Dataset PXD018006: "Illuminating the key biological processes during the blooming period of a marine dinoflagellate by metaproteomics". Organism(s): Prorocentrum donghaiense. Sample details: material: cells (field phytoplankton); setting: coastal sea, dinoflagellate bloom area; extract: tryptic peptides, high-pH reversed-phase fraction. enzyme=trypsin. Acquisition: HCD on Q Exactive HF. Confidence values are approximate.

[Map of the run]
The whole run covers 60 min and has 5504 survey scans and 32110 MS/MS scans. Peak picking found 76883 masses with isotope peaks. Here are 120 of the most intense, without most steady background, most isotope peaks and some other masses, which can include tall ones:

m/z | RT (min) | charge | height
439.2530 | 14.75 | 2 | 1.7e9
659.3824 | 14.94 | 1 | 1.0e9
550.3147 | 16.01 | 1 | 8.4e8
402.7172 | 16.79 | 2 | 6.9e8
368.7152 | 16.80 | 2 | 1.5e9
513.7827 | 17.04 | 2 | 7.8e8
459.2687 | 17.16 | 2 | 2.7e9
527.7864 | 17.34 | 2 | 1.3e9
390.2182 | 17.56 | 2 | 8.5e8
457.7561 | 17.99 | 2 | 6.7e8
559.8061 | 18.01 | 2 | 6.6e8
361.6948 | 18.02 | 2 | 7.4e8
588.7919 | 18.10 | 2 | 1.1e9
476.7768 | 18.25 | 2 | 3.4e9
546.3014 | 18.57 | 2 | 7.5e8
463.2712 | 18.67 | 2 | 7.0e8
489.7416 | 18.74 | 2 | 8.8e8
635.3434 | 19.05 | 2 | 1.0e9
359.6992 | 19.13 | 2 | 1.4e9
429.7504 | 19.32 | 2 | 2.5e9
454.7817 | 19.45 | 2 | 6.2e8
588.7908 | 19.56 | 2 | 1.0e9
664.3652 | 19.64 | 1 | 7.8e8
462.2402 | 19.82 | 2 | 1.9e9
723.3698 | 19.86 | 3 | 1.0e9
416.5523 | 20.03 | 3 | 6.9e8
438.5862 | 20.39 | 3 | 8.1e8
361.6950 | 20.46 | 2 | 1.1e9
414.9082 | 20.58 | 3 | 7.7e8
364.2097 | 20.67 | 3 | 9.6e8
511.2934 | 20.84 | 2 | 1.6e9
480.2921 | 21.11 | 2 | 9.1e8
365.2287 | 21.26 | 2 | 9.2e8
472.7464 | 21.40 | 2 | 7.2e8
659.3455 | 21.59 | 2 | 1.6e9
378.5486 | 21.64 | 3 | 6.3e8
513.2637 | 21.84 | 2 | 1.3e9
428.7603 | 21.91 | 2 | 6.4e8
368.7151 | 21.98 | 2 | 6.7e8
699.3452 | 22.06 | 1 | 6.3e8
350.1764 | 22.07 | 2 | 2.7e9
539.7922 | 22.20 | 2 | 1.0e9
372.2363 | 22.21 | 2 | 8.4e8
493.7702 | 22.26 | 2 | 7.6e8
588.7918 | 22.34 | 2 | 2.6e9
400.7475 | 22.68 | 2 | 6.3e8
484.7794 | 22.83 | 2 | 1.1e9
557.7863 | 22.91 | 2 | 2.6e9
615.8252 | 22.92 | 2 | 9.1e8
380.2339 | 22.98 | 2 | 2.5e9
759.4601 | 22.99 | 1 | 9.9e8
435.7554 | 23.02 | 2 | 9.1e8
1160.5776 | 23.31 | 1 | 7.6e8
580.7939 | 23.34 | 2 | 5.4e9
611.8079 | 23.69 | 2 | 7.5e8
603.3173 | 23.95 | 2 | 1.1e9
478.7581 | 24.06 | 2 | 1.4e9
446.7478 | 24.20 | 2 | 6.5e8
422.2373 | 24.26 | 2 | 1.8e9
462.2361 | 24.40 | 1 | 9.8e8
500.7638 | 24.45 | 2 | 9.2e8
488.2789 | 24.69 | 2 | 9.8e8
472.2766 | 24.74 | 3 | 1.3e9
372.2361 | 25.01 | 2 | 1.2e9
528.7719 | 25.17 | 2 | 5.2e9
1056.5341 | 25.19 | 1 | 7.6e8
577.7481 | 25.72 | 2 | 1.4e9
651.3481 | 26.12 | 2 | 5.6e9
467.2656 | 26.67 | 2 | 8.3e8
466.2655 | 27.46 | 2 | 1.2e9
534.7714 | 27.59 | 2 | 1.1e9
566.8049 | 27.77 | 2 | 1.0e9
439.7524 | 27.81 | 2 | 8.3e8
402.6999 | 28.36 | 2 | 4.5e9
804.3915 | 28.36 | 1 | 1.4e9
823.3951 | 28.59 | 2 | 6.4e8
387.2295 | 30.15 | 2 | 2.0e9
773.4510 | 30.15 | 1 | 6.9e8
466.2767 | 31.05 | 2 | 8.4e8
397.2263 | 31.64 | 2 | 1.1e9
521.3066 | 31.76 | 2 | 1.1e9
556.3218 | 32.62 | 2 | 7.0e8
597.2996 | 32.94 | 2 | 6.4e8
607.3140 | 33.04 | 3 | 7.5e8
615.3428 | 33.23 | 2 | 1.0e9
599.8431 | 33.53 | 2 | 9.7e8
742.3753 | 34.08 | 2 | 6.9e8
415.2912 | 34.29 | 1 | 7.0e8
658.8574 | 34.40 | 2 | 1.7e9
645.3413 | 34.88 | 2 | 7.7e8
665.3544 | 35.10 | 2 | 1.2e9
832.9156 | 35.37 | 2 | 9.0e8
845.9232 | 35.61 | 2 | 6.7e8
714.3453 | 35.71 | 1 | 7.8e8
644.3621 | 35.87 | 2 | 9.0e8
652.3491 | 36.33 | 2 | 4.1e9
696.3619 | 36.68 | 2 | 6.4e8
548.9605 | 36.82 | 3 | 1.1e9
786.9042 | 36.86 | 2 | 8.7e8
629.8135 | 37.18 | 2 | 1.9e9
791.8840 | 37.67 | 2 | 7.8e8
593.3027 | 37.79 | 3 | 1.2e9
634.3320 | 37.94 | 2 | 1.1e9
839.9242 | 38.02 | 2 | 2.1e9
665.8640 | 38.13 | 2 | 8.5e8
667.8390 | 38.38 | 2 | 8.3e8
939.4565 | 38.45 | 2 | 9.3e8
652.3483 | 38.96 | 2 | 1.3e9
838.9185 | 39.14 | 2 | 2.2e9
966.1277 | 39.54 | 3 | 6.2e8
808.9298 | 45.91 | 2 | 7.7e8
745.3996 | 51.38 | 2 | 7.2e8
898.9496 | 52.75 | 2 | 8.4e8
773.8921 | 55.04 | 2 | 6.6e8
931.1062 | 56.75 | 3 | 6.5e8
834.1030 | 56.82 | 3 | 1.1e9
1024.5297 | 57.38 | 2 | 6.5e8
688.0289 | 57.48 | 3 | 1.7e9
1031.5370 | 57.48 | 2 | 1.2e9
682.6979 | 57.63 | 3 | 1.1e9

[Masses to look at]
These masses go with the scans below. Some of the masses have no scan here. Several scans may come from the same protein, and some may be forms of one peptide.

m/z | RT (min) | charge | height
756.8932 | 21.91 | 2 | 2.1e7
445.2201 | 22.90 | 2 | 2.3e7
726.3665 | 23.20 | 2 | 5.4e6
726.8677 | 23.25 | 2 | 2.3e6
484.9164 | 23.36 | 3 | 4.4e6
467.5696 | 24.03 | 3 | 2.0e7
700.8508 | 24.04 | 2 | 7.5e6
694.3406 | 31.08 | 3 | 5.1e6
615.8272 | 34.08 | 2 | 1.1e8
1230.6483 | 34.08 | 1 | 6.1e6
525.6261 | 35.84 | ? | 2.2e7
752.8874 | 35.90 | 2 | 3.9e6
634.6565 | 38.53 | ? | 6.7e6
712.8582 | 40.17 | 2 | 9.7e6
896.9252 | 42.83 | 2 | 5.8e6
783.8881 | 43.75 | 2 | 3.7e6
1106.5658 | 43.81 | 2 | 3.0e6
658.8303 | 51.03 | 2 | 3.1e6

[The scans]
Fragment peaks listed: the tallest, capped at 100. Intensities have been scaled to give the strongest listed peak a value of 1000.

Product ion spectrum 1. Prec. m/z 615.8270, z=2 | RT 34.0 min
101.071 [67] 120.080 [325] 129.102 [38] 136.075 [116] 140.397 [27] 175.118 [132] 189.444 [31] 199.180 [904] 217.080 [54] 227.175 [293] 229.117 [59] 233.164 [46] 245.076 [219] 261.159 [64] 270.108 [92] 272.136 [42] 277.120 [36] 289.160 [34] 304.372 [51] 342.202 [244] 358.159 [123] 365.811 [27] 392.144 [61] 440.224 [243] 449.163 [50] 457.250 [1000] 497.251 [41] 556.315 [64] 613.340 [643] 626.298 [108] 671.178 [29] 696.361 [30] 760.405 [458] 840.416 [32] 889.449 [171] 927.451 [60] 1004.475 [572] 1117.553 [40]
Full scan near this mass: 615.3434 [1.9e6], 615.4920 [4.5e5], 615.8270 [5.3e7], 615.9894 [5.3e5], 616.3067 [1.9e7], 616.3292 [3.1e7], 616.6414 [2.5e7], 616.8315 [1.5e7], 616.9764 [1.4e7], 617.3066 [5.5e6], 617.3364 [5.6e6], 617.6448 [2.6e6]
Match: LLDEFGVPANR - very high, 99%
Peaks accounted for: y4 (457.250), a2 (199.180), y6 (613.340), y9 (1004.475), y7 (760.405), immonium F (120.080), b2 (227.175), b3 (342.202), y4-NH3 (440.224), internal DE (245.076), y8 (889.449), y1 (175.118), internal LDE (358.159), y5 (556.315), internal DEF (392.144), internal LD (229.117), internal DE-CO (217.080), internal DEFG (449.163), y2-NH3 (272.136), y10 (1117.553), y2 (289.160)

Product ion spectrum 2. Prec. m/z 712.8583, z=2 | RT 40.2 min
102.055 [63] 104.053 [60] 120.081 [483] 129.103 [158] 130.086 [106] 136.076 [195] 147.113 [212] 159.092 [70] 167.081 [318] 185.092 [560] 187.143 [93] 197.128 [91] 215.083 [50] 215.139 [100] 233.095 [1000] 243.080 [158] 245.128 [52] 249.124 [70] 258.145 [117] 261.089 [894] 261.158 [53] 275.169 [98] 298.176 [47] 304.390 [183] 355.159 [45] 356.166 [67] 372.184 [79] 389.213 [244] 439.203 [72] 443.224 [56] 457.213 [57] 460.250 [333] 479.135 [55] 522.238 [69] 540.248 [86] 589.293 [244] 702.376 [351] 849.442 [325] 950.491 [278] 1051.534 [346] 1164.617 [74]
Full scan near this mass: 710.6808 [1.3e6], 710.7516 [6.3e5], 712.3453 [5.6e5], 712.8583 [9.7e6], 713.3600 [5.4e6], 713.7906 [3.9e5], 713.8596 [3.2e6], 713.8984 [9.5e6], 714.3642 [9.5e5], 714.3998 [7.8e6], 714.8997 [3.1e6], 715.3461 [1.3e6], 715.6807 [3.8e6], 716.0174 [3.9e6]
Match: EMITTFLEANQK - very high, 99%
Peaks accounted for: a2 (233.095), b2 (261.089), immonium F (120.081), y6 (702.376), y9 (1051.534), y4 (460.250), y7 (849.442), y8 (950.491), y5 (589.293), y3 (389.213), y1 (147.113), y1-H2O (129.103), b2-H2O (243.080), y2-NH3 (258.145), y1-NH3 (130.086), internal IT (215.139), y2 (275.169), internal IT-CO (187.143), internal IT-H2O (197.128), y3-NH3 (372.184), y10 (1164.617), internal TF (249.124), b3-H2O (356.166), a1 (102.055), immonium M (104.053), b4-H2O (457.213), y4-NH3 (443.224), internal FL (261.158)

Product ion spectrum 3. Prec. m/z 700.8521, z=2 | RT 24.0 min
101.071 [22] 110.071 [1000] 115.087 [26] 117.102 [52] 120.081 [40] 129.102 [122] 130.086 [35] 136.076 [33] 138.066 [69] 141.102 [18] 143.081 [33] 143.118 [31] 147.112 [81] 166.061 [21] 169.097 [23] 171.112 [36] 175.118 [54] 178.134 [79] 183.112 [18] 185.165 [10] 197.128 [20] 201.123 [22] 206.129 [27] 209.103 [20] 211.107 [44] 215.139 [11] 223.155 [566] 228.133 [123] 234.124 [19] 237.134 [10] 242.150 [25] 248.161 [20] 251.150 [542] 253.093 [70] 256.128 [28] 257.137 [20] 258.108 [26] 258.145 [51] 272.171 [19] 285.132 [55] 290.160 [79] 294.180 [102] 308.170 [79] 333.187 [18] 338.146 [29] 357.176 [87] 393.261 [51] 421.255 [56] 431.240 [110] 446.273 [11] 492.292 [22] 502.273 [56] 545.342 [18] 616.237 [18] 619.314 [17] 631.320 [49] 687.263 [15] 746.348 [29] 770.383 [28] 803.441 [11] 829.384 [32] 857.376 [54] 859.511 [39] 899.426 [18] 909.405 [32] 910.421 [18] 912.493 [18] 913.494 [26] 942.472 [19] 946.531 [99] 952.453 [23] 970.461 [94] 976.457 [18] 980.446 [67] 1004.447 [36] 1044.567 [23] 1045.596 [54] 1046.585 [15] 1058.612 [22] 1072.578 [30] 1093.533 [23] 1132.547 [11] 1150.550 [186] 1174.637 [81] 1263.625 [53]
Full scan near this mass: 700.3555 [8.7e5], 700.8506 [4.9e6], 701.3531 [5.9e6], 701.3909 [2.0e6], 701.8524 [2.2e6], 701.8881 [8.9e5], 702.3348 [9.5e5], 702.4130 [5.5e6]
Match: HLGIAYDEAHFK - very high, 99%
Peaks accounted for: immonium H (110.071), a2 (223.155), b2 (251.150), y10 (1150.550), y1-H2O (129.102), y3 (431.240), y2 (294.180), b9 (970.461), y1 (147.112), b3 (308.170), b3-H2O (290.160), y8 (980.446), b4 (421.255), y4 (502.273), internal HF (285.132), y11 (1263.625), a4 (393.261), y5 (631.320), immonium F (120.081), internal LG (171.112), y1-NH3 (130.086), immonium Y (136.076), y7 (909.405), internal LG-CO (143.118), y6 (746.348), internal EAH (338.146), b7 (770.383), internal GIA (242.150), b9-H2O (952.453), y9 (1093.533), b5 (492.292), internal AH (209.103), internal HF-CO (257.137), a9 (942.472), b8 (899.426), y10-H2O (1132.547)

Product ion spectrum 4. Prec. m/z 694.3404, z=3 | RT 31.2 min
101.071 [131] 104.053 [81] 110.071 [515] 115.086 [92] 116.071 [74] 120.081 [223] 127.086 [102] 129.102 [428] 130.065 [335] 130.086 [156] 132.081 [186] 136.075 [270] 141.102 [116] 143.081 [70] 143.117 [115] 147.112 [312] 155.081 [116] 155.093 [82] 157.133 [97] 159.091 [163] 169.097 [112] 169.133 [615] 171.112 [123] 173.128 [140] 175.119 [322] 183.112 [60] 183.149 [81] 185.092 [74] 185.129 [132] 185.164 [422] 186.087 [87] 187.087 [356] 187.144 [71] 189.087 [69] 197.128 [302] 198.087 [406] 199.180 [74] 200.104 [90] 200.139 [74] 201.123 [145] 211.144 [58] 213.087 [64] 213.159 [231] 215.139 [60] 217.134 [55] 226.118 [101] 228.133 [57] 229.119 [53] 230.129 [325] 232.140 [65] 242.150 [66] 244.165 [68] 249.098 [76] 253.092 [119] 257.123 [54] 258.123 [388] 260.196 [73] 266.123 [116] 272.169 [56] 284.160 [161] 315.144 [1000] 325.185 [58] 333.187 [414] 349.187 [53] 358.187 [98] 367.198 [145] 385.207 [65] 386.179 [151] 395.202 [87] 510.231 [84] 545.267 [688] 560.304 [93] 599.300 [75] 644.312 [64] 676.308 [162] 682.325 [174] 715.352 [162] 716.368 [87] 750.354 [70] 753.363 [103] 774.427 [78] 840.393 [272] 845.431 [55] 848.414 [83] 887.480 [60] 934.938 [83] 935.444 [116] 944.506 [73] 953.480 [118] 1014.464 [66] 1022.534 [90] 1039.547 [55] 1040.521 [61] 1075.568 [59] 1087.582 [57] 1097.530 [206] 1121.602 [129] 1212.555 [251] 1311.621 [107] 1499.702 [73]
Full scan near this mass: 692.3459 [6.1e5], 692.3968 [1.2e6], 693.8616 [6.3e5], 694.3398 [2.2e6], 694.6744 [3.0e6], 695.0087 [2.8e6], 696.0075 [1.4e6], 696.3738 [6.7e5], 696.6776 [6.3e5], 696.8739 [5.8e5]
Match: AWGAPVSTVDGSISAHPDTGR - very high, 99%
Peaks accounted for: b3 (315.144), y5 (545.267), immonium H (110.071), y3 (333.187), b2 (258.123), a2 (230.129), y1 (175.119), y8 (840.393), y12 (1212.555), y11 (1097.530), y6 (682.325), immonium W (159.091), internal PVS (284.160), b4 (386.179), y9 (953.480), y13 (1311.621), y7 (753.363), internal GAP (226.118), a4 (358.187), y17^2 (848.414), internal PVSTVD (599.300), y15 (1499.702), y15^2 (750.354), y2 (232.140), internal PVST (385.207), internal GAPV (325.185)

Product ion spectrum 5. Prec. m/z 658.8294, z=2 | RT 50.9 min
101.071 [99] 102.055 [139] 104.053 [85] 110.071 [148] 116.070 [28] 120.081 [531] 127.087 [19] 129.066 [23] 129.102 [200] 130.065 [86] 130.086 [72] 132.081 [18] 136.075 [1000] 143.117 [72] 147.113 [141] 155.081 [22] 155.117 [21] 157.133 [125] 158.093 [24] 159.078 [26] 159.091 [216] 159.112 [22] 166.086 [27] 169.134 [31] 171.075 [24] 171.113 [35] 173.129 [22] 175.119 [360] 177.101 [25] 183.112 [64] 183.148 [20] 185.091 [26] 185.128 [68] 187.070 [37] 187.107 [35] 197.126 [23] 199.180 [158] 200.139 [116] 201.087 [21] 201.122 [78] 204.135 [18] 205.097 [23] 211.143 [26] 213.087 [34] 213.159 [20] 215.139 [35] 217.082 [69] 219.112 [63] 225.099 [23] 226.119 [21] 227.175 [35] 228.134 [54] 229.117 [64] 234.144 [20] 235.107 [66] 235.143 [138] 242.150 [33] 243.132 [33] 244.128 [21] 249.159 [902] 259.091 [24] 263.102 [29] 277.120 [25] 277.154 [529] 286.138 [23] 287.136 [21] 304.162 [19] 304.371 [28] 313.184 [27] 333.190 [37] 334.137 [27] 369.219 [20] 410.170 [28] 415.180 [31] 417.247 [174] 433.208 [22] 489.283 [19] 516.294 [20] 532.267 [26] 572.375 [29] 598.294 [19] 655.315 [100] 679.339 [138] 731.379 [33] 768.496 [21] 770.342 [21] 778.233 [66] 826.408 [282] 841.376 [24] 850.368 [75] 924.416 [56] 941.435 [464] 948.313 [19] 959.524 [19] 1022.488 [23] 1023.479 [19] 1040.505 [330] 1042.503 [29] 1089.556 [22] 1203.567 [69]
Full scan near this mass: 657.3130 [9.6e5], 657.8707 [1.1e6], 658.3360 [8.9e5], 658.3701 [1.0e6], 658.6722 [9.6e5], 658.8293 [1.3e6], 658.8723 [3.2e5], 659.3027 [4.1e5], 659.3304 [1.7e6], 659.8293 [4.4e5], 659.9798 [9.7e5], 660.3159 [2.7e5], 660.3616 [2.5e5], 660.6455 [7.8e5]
Match: IYVN(deam)FFDLER - very high, 99%
Peaks accounted for: immonium Y (136.075), a2 (249.159), immonium F (120.081), b2 (277.154), y7 (941.435), y1 (175.119), y8 (1040.505), y6 (826.408), y3 (417.247), immonium E (102.055), y5 (679.339), internal DL-CO (201.122), y9 (1203.567), internal N(deam)F-CO (235.107), internal DL (229.117), y7-NH3 (924.416), internal LE-CO (215.139), internal LE (243.132), internal N(deam)F (263.102), internal N(deam)FF (410.170), y4 (532.267), y1-NH3 (158.093), y8-H2O (1022.488), y2-NH3 (287.136), y2 (304.162), y8-NH3 (1023.479)

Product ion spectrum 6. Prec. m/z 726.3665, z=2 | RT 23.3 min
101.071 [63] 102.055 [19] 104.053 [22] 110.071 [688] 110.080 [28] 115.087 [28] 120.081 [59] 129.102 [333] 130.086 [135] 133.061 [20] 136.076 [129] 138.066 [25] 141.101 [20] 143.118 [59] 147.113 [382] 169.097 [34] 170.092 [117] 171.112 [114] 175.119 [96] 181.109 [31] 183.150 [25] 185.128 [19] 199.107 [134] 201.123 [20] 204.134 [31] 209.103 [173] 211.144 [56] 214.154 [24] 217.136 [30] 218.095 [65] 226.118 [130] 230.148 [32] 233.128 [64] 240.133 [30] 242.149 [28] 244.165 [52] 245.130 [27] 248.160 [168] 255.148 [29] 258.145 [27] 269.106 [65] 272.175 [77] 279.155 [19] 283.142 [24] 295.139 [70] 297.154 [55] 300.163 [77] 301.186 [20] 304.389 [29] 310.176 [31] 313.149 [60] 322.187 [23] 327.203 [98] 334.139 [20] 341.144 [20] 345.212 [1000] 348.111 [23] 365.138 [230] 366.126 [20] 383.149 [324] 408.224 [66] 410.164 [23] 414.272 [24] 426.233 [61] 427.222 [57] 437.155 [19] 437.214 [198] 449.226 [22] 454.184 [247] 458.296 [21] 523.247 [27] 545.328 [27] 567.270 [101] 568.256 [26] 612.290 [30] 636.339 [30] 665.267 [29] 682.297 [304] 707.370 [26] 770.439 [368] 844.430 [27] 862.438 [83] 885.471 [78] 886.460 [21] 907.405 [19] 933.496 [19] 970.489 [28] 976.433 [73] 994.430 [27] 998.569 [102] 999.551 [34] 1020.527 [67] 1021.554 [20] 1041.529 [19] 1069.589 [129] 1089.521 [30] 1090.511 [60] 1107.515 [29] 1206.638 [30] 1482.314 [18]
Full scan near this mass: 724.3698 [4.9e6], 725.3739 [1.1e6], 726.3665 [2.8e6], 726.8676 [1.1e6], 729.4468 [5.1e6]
Match: NMHALDPQSIPTK - very high, 99%
Peaks accounted for: y3 (345.212), immonium H (110.071), y1 (147.113), y7 (770.439), y1-H2O (129.102), b3 (383.149), b6 (682.297), b4 (454.184), b3-H2O (365.138), internal HALD (437.214), internal HA (209.103), y2 (248.160), y1-NH3 (130.086), internal PT (199.107), internal PQ (226.118), y10 (1069.589), internal PT-CO (171.112), b5 (567.270), y3-H2O (327.203), y8 (885.471), b9-H2O (976.433), internal PQS-H2O (295.139), a2 (218.095), internal MH (269.106), immonium Q (101.071), internal PQSI (426.233), internal PQS (313.149), internal IP (211.144), y2-H2O (230.148), internal HA-CO (181.109), y11 (1206.638), b10-H2O (1089.521), b10 (1107.515), b6-NH3 (665.267), b9 (994.430), y5 (545.328), internal IP-CO (183.150), internal HAL (322.187), immonium M (104.053), y4 (458.296), b3-NH3 (366.126), internal SI (201.123), internal DPQ (341.144), b8 (907.405), internal AL (185.128), b4-NH3 (437.155)

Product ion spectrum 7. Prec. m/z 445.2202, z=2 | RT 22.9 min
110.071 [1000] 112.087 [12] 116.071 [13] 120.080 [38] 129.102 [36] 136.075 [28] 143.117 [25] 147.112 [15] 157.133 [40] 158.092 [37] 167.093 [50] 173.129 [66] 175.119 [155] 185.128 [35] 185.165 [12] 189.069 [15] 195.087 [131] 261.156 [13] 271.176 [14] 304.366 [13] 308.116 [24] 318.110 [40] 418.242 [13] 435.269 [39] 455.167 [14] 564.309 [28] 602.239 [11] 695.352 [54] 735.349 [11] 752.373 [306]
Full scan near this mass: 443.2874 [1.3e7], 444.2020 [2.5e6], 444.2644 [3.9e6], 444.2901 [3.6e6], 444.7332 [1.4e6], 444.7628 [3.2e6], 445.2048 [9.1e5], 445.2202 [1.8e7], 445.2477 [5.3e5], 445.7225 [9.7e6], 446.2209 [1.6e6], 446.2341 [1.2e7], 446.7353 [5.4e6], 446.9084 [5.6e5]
Match: HGMEFLR - very high, 99%
Peaks accounted for: immonium H (110.071), y6 (752.373), y1 (175.119), b2 (195.087), y5 (695.352), a2 (167.093), internal GME (318.110), y3 (435.269), immonium F (120.080), y1-NH3 (158.092), y4 (564.309), b3-H2O (308.116), internal GM (189.069), b4 (455.167), y2-NH3 (271.176), y3-NH3 (418.242), immonium R-NH3 (112.087), y6-NH3 (735.349), b5 (602.239)

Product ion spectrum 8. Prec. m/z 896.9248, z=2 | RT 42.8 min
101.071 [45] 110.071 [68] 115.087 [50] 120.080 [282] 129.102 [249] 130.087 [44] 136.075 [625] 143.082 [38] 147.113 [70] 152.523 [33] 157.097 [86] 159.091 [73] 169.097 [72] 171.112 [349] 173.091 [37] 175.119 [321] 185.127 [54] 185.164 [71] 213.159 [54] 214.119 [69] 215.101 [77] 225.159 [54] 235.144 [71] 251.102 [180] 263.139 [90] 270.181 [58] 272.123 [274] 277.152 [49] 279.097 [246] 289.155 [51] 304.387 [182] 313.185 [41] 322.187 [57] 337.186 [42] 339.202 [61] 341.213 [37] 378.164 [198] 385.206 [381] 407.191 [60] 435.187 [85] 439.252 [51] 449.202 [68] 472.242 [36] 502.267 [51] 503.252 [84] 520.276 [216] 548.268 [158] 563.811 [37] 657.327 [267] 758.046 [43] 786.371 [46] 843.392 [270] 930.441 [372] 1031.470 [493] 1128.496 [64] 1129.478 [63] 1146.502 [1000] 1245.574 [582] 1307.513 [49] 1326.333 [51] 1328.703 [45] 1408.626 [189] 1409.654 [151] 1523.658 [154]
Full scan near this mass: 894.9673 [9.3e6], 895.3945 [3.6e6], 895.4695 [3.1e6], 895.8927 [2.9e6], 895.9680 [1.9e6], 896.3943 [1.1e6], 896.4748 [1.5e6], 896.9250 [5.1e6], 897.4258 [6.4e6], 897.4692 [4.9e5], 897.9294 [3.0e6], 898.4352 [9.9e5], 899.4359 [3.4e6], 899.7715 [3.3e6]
Match: LGVDYVDTSGESTFFR - very high, 99%
Peaks accounted for: y10 (1146.502), immonium Y (136.075), y11 (1245.574), y9 (1031.470), b4 (385.206), y8 (930.441), b2 (171.112), y1 (175.119), immonium F (120.080), internal GVD (272.123), y7 (843.392), y5 (657.327), internal GV-CO (129.102), internal DY (279.097), a5 (520.276), internal VDY (378.164), y12 (1408.626), internal DY-CO (251.102), b5 (548.268), y13 (1523.658), internal YV (263.139), internal GV (157.097), internal GVDY (435.187), internal VD (215.101), internal YV-CO (235.144), y10-H2O (1128.496), y10-NH3 (1129.478), b3 (270.181), y2 (322.187), y6 (786.371)

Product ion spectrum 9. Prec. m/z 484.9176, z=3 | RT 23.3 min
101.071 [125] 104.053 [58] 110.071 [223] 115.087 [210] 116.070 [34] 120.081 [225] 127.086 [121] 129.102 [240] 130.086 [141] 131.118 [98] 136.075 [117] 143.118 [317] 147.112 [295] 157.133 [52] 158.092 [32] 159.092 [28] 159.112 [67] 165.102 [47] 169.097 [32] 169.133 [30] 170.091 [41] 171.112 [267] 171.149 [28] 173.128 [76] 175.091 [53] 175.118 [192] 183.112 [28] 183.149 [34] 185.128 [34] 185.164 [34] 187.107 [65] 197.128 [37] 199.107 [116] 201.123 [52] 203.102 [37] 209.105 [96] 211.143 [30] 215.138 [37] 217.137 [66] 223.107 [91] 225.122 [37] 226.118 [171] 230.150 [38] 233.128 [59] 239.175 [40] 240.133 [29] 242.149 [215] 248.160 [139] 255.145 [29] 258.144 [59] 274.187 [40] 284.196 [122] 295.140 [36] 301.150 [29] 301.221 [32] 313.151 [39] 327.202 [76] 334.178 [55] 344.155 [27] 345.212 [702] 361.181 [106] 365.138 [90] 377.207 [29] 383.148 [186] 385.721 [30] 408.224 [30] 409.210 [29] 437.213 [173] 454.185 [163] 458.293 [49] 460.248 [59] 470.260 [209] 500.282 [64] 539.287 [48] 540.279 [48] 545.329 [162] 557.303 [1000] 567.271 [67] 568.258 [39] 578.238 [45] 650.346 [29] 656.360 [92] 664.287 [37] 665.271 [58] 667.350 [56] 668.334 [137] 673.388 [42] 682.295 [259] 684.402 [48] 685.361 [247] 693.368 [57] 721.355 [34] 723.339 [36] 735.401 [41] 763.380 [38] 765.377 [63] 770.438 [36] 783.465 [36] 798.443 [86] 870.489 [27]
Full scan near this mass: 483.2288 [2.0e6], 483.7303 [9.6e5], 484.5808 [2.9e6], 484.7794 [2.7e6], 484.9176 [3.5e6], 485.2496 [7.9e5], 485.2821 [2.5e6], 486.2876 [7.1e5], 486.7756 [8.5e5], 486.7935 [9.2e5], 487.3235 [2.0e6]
Match: NMHALDPQSIPTK picked at isotope +1 - very high, 99%
Peaks accounted for: y3 (345.212), y1 (147.112), b6 (682.295), y1-H2O (129.102), immonium H (110.071), b3 (383.148), internal HALD (437.213), b4 (454.185), y5 (545.329), y1-NH3 (130.086), y2 (248.160), immonium Q (101.071), y6-NH3 (656.360), b3-H2O (365.138), y3-H2O (327.202), b5 (567.271), immonium M (104.053), b6-NH3 (665.271), y4 (458.293), y6 (673.388), internal PQS (313.151), y2-H2O (230.150), b6-H2O (664.287), internal PQS-H2O (295.140), y7 (770.438), y2-NH3^2 (116.070), y7^2 (385.721), y7-NH3^2 (377.207)

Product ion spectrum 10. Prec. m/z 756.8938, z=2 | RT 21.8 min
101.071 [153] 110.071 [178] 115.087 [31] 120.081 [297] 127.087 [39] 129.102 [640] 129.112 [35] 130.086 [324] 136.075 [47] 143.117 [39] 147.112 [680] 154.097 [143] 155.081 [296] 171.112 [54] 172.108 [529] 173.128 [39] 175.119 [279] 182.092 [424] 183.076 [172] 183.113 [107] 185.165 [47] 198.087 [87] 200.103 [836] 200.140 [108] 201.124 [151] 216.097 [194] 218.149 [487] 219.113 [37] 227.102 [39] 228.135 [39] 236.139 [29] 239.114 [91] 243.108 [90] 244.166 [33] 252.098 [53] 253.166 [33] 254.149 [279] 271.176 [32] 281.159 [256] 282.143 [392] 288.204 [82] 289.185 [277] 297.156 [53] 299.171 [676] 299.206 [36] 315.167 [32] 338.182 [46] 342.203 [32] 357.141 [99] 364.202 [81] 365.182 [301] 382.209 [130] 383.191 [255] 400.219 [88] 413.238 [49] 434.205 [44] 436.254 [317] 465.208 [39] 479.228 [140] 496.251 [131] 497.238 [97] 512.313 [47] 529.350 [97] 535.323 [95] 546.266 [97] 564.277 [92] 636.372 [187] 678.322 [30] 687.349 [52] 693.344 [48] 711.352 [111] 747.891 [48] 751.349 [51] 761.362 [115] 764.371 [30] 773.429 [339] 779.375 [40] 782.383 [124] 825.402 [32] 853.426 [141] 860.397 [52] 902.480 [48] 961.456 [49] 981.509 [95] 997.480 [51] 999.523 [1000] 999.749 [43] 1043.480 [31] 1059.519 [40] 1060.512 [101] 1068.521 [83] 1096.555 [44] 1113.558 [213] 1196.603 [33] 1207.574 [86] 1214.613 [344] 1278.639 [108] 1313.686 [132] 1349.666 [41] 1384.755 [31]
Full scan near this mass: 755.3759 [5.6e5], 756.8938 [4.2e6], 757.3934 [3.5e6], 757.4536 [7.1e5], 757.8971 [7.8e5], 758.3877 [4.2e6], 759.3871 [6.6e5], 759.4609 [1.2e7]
Match: QAVTNPEHTVFAAK - moderate, 75%
Peaks accounted for: y9 (999.523), b2 (200.103), y1 (147.112), b3 (299.171), y1-H2O (129.102), a2 (172.108), y2 (218.149), b2-H2O (182.092), b3-NH3 (282.143), y11 (1214.613), y7 (773.429), y1-NH3 (130.086), y4 (436.254), immonium F (120.081), y3 (289.185), b3-H2O (281.159), b4-NH3 (383.191), y10 (1113.558), internal TN (216.097), y6 (636.372), immonium H (110.071), b2-NH3 (183.076), a1 (101.071), y2-NH3 (201.124), y12 (1313.686), b5-H2O (496.251), b4-H2O (382.209), y2-H2O (200.140), b10-NH3 (1060.512), b5-NH3 (497.238), y5 (535.323), y9-H2O (981.509), internal PEHTV (564.277), internal HT (239.114), b4 (400.219), internal TN-H2O (198.087), b11-NH3 (1207.574), internal AV (171.112), internal VTN-H2O (297.156), prec-H2O^2 (747.891), internal HTV (338.182), b10-H2O (1059.519), internal PEHT (465.208), internal AV-CO (143.117), internal PE (227.102), internal FA (219.113), y11-H2O (1196.603), internal VTN (315.167), a3 (271.176)

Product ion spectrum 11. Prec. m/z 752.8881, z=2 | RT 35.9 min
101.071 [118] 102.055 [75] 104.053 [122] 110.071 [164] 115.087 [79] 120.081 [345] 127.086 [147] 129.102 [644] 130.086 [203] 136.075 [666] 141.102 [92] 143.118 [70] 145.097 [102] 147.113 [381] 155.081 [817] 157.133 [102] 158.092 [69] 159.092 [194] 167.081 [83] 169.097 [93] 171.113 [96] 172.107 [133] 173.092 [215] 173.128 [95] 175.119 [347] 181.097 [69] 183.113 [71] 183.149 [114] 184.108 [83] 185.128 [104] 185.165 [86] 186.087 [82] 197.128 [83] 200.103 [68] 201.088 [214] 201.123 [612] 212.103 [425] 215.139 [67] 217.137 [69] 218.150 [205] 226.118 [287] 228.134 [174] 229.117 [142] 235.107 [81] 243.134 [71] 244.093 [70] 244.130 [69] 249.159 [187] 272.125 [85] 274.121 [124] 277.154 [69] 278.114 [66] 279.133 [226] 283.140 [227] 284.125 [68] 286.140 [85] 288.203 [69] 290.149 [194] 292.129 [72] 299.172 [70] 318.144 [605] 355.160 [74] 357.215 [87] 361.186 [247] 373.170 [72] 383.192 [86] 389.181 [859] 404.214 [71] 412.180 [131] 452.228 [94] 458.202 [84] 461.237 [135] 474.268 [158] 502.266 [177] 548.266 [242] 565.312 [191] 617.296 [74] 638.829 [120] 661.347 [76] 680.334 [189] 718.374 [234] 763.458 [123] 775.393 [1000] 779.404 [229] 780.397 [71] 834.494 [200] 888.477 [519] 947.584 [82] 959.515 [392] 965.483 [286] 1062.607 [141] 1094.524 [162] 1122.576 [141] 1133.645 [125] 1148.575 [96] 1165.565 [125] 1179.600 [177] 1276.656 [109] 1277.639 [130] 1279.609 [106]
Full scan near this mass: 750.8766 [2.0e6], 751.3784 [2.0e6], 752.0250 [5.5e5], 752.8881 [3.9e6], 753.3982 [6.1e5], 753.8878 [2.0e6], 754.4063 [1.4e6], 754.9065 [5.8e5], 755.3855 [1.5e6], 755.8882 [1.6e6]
Match: DLPGYAIGGLSGGEAK - very high, 99%
Peaks accounted for: y9 (775.393), internal PGYA (389.181), immonium Y (136.075), y1-H2O (129.102), a2 (201.123), internal PGY (318.144), y10 (888.477), y11 (959.515), y1 (147.113), y6 (548.266), y8 (718.374), y2 (218.150), y1-NH3 (130.086), internal PGYAI (502.266), y13 (1179.600), internal IGG (228.134), b2 (229.117), y12 (1122.576), y5 (461.237), y14^2 (638.829), y14 (1276.656), b4 (383.192), y7 (661.347), immonium E (102.055), b6 (617.296), internal GYA (292.129), y4 (404.214), internal AIGG (299.172), internal GGE (244.093)

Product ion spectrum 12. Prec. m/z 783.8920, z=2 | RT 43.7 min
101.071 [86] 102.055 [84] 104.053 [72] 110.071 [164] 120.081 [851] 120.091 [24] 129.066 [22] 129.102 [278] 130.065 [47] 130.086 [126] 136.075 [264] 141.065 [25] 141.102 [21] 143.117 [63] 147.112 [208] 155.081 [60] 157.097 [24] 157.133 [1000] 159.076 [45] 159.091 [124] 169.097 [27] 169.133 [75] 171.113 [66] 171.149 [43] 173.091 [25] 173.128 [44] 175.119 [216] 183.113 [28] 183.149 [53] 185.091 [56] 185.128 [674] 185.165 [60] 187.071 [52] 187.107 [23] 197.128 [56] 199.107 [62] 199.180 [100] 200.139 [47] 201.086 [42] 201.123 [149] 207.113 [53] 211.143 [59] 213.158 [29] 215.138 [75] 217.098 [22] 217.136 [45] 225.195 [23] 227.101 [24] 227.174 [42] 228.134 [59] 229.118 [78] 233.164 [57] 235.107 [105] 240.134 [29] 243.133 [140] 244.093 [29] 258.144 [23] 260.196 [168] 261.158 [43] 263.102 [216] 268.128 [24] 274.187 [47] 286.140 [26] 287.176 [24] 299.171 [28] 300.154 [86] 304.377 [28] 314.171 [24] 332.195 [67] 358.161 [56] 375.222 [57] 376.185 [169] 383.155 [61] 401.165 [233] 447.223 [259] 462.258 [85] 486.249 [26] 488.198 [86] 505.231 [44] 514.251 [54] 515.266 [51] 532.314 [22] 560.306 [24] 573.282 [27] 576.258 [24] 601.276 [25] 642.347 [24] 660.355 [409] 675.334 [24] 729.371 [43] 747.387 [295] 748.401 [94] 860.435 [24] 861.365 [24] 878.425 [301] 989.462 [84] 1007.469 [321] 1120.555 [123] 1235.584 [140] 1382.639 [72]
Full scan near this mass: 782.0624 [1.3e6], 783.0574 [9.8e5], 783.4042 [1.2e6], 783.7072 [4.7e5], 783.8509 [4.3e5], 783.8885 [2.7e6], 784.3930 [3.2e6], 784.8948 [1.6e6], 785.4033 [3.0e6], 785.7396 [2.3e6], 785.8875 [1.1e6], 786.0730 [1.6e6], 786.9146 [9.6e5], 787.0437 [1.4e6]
Match: AIFDIEMSPTSDIK - very high, 99%
Peaks accounted for: a2 (157.133), immonium F (120.081), b2 (185.128), y6 (660.355), y9 (1007.469), y8 (878.425), y7 (747.387), y1-H2O (129.102), b4 (447.223), internal PTSD (401.165), internal FD (263.102), y1 (147.112), internal IFD (376.185), y2 (260.196), internal DI-CO (201.123), internal IE (243.133), y11 (1235.584), y1-NH3 (130.086), y10 (1120.555), internal FD-CO (235.107), y4 (462.258), immonium E (102.055), y9-H2O (989.462), internal DI (229.118), internal IE-CO (215.138), y12 (1382.639), immonium M (104.053), b3 (332.195), internal PT-CO (171.113), internal PT (199.107), y3 (375.222), internal IF-CO (233.164), internal SP (185.091), internal DIE (358.161), internal PTSDI (514.251), internal FDIE (505.231), y7-H2O (729.371), internal IF (261.158), internal SPT (286.140), b5 (560.306), y6-H2O (642.347), internal SPT-H2O (268.128), internal SP-CO (157.097), a5 (532.314)

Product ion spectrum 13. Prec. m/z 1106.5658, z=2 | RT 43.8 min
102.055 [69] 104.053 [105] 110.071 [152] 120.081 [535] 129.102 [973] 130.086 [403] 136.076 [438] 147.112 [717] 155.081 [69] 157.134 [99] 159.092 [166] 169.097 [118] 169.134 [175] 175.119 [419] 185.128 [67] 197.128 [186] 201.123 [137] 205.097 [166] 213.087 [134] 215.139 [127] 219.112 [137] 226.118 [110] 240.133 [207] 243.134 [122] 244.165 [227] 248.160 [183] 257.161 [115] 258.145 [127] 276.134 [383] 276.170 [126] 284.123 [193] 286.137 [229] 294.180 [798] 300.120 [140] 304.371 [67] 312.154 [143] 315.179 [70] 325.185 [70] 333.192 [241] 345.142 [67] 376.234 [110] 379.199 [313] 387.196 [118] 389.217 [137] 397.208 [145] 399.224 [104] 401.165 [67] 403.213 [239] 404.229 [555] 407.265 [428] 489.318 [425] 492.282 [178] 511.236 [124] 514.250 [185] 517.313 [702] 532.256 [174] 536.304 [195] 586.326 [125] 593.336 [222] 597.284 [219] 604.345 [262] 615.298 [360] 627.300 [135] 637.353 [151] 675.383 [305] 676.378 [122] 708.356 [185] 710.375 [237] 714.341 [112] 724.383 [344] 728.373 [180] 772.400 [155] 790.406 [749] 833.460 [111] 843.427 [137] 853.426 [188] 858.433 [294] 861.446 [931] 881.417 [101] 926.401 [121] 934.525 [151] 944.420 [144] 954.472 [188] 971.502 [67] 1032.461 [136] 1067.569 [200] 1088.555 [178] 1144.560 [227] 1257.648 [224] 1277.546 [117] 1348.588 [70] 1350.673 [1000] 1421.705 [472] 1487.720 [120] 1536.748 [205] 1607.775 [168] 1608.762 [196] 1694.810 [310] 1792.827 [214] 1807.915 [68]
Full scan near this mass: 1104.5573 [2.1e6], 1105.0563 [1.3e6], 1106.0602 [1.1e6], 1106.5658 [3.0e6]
Match: KGFALSADAPGELTESTELFK picked at isotope +1 - very high, 99%
Peaks accounted for: y12 (1350.673), y1-H2O (129.102), b9 (861.446), y2 (294.180), b8 (790.406), y1 (147.112), b5 (517.313), b4 (404.229), immonium F (120.081), y13 (1421.705), y3 (407.265), a5 (489.318), y1-NH3 (130.086), internal GFA (276.134), y6 (724.383), y16 (1694.810), b7 (675.383), b6 (604.345), b3 (333.192), b12 (1144.560), b13 (1257.648), y14 (1536.748), y9 (1067.569), y4 (536.304), internal DAP (284.123), y8 (954.472), y7 (853.426), internal LT-H2O (197.128), y15 (1607.775), internal GF (205.097), b8-H2O (772.400), y5 (637.353), internal PGEL (397.208), internal GFAL (389.217), internal LS (201.123), internal FA (219.112), b9-H2O (843.427), internal PGELTE (627.300), internal LT (215.139), y2-H2O (276.170), b6-H2O (586.326), internal EL (243.134), b15 (1487.720), b2-NH3 (169.097), b4-NH3 (387.196), internal APG (226.118), a4 (376.234), internal AL-CO (157.134), b3-H2O (315.179), immonium E (102.055), internal PG (155.081), y17 (1807.915), internal SADA (345.142), internal AL (185.128)

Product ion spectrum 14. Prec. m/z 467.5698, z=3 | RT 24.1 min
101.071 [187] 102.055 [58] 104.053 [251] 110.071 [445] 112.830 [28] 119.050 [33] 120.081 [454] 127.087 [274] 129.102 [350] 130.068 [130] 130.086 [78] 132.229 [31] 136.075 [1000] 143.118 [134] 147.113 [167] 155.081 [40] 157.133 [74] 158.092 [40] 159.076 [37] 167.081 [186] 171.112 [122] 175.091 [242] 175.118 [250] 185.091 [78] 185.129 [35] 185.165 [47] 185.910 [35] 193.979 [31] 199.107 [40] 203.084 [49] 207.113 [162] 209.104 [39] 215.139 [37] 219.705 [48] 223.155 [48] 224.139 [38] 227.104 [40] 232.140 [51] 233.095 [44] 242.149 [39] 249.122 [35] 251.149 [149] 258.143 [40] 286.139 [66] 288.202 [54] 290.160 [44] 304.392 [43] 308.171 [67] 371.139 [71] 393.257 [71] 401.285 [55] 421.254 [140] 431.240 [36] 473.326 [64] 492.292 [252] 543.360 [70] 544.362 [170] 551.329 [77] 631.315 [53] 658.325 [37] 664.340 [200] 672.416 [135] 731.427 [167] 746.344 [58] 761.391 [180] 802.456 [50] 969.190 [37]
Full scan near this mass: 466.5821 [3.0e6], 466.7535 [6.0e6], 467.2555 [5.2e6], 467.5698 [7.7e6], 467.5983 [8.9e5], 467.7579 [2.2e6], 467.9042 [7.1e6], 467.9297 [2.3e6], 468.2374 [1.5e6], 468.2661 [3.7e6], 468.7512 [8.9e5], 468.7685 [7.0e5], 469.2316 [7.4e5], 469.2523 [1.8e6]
The same neutral mass as scan 3, in a different charge state and at about the same time. Recurring here: that scan's b2, b3, b4, b5, y1, y3, y5 and y6.
Match: HLGIAYDEAHFK - very high, 99%
Peaks accounted for: immonium Y (136.075), immonium F (120.081), immonium H (110.071), y1-H2O (129.102), b5 (492.292), y1 (147.113), b2 (251.149), b4 (421.254), y1-NH3 (130.086), a4 (393.257), b3 (308.171), y6 (746.344), immonium E (102.055), y5 (631.315), a2 (223.155), b3-H2O (290.160), internal GIA (242.149), y3 (431.240)

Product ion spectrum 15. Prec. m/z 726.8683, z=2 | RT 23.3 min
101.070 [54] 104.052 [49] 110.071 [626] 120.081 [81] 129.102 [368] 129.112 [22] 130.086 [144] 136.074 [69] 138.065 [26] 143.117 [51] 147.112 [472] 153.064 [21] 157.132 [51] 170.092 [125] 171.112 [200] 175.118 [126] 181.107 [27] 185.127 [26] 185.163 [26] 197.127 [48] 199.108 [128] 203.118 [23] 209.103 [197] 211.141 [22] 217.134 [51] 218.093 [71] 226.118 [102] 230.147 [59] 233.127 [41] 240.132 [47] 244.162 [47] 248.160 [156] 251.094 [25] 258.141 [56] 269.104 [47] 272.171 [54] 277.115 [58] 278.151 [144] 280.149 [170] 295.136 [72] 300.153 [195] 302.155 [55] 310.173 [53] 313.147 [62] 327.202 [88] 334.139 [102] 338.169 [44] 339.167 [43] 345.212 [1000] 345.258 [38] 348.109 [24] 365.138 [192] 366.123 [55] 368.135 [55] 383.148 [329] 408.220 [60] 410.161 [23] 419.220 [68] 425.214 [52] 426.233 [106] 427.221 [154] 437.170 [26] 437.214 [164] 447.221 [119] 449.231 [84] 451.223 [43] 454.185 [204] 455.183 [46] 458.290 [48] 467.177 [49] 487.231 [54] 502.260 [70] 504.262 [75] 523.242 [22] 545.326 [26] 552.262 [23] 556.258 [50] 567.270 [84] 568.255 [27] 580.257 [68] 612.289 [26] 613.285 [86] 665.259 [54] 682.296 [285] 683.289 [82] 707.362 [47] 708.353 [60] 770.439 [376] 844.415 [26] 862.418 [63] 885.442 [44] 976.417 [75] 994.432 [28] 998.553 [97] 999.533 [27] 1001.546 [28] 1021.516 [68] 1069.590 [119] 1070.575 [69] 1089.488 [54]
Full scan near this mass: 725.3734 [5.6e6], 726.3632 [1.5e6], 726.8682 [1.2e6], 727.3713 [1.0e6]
Match: NMHALDPQSIPTK picked at isotope +1 - very high, 99%
Peaks accounted for: y3 (345.212), immonium H (110.071), y1 (147.112), y7 (770.439), y1-H2O (129.102), b3 (383.148), b6 (682.296), b4 (454.185), internal PT-CO (171.112), internal HA (209.103), internal ALD (300.153), b3-H2O (365.138), internal HALD (437.214), y2 (248.160), y1-NH3 (130.086), internal PT (199.108), y10 (1069.590), internal PQSI (426.233), internal PQ (226.118), y9 (998.553), y3-H2O (327.202), b5 (567.270), a2 (218.093), y2-H2O (230.147), b3-NH3 (366.123), immonium Q (101.070), internal AL-CO (157.132), immonium M (104.052), internal MH (269.104), b9 (994.432), internal HA-CO (181.107), internal AL (185.127), y5 (545.326), internal IP (211.141)

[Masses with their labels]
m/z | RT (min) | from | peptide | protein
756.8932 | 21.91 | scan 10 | QAVTNPEHTVFAAK (uncertain) | -
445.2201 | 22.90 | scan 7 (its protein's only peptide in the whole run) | HGMEFLR | Aminoacyl-transfer RNA synthetases class-II family profile domain-containing protein (A0ABN9RX05) (rests on one peptide)
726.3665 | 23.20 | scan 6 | NMHALDPQSIPTK | magnesium chelatase (A0ABN9UXJ9)
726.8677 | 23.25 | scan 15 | NMHALDPQSIPTK picked at isotope +1 | magnesium chelatase (A0ABN9UXJ9)
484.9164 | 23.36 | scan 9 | NMHALDPQSIPTK picked at isotope +1 | magnesium chelatase (A0ABN9UXJ9)
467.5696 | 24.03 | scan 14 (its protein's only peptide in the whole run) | HLGIAYDEAHFK | Selenoprotein O (A0ABN9TLG8) (rests on one peptide)
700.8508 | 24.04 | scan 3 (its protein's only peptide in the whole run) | HLGIAYDEAHFK | Selenoprotein O (A0ABN9TLG8) (rests on one peptide)
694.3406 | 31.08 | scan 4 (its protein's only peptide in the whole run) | AWGAPVSTVDGSISAHPDTGR | Alpha-L-glutamate ligase-related protein ATP-grasp domain-containing protein (A0ABN9T5U9) (rests on one peptide)
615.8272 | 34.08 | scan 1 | LLDEFGVPANR | L-dopachrome isomerase (A0ABN9QTC8)
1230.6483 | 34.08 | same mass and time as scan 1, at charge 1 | LLDEFGVPANR | L-dopachrome isomerase (A0ABN9QTC8)
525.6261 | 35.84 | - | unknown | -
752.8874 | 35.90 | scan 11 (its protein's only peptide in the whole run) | DLPGYAIGGLSGGEAK | Queuine tRNA-ribosyltransferase catalytic subunit 1 (A0ABN9WUJ4) (rests on one peptide)
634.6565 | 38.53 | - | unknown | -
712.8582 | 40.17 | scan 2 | EMITTFLEANQK | magnesium chelatase (A0ABN9UXJ9)
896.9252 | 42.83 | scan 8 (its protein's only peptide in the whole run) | LGVDYVDTSGESTFFR | Saccharopine dehydrogenase NADP binding domain-containing protein (A0ABN9WKB5) (rests on one peptide)
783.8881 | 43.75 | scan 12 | AIFDIEMSPTSDIK | 40S ribosomal protein S7 (A0ABN9VP68)
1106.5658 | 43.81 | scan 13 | KGFALSADAPGELTESTELFK picked at isotope +1 | magnesium chelatase (A0ABN9UXJ9)
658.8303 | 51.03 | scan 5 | IYVN(deam)FFDLER | L-dopachrome isomerase (A0ABN9QTC8)

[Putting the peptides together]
- Scans 1 and 5: 2 peptides of L-dopachrome isomerase (PCOR1329_LOCUS14754, A0ABN9QTC8, Prorocentrum cordatum). These scans cover residues 48-68 of its 80 residues.
- Scans 2, 6, 9, 13 and 15: 3 peptides of magnesium chelatase (PCOR1329_LOCUS52228, A0ABN9UXJ9, Prorocentrum cordatum). These scans cover residues 1052-1064, 1240-1260 and 1403-1414 of its 1447 residues.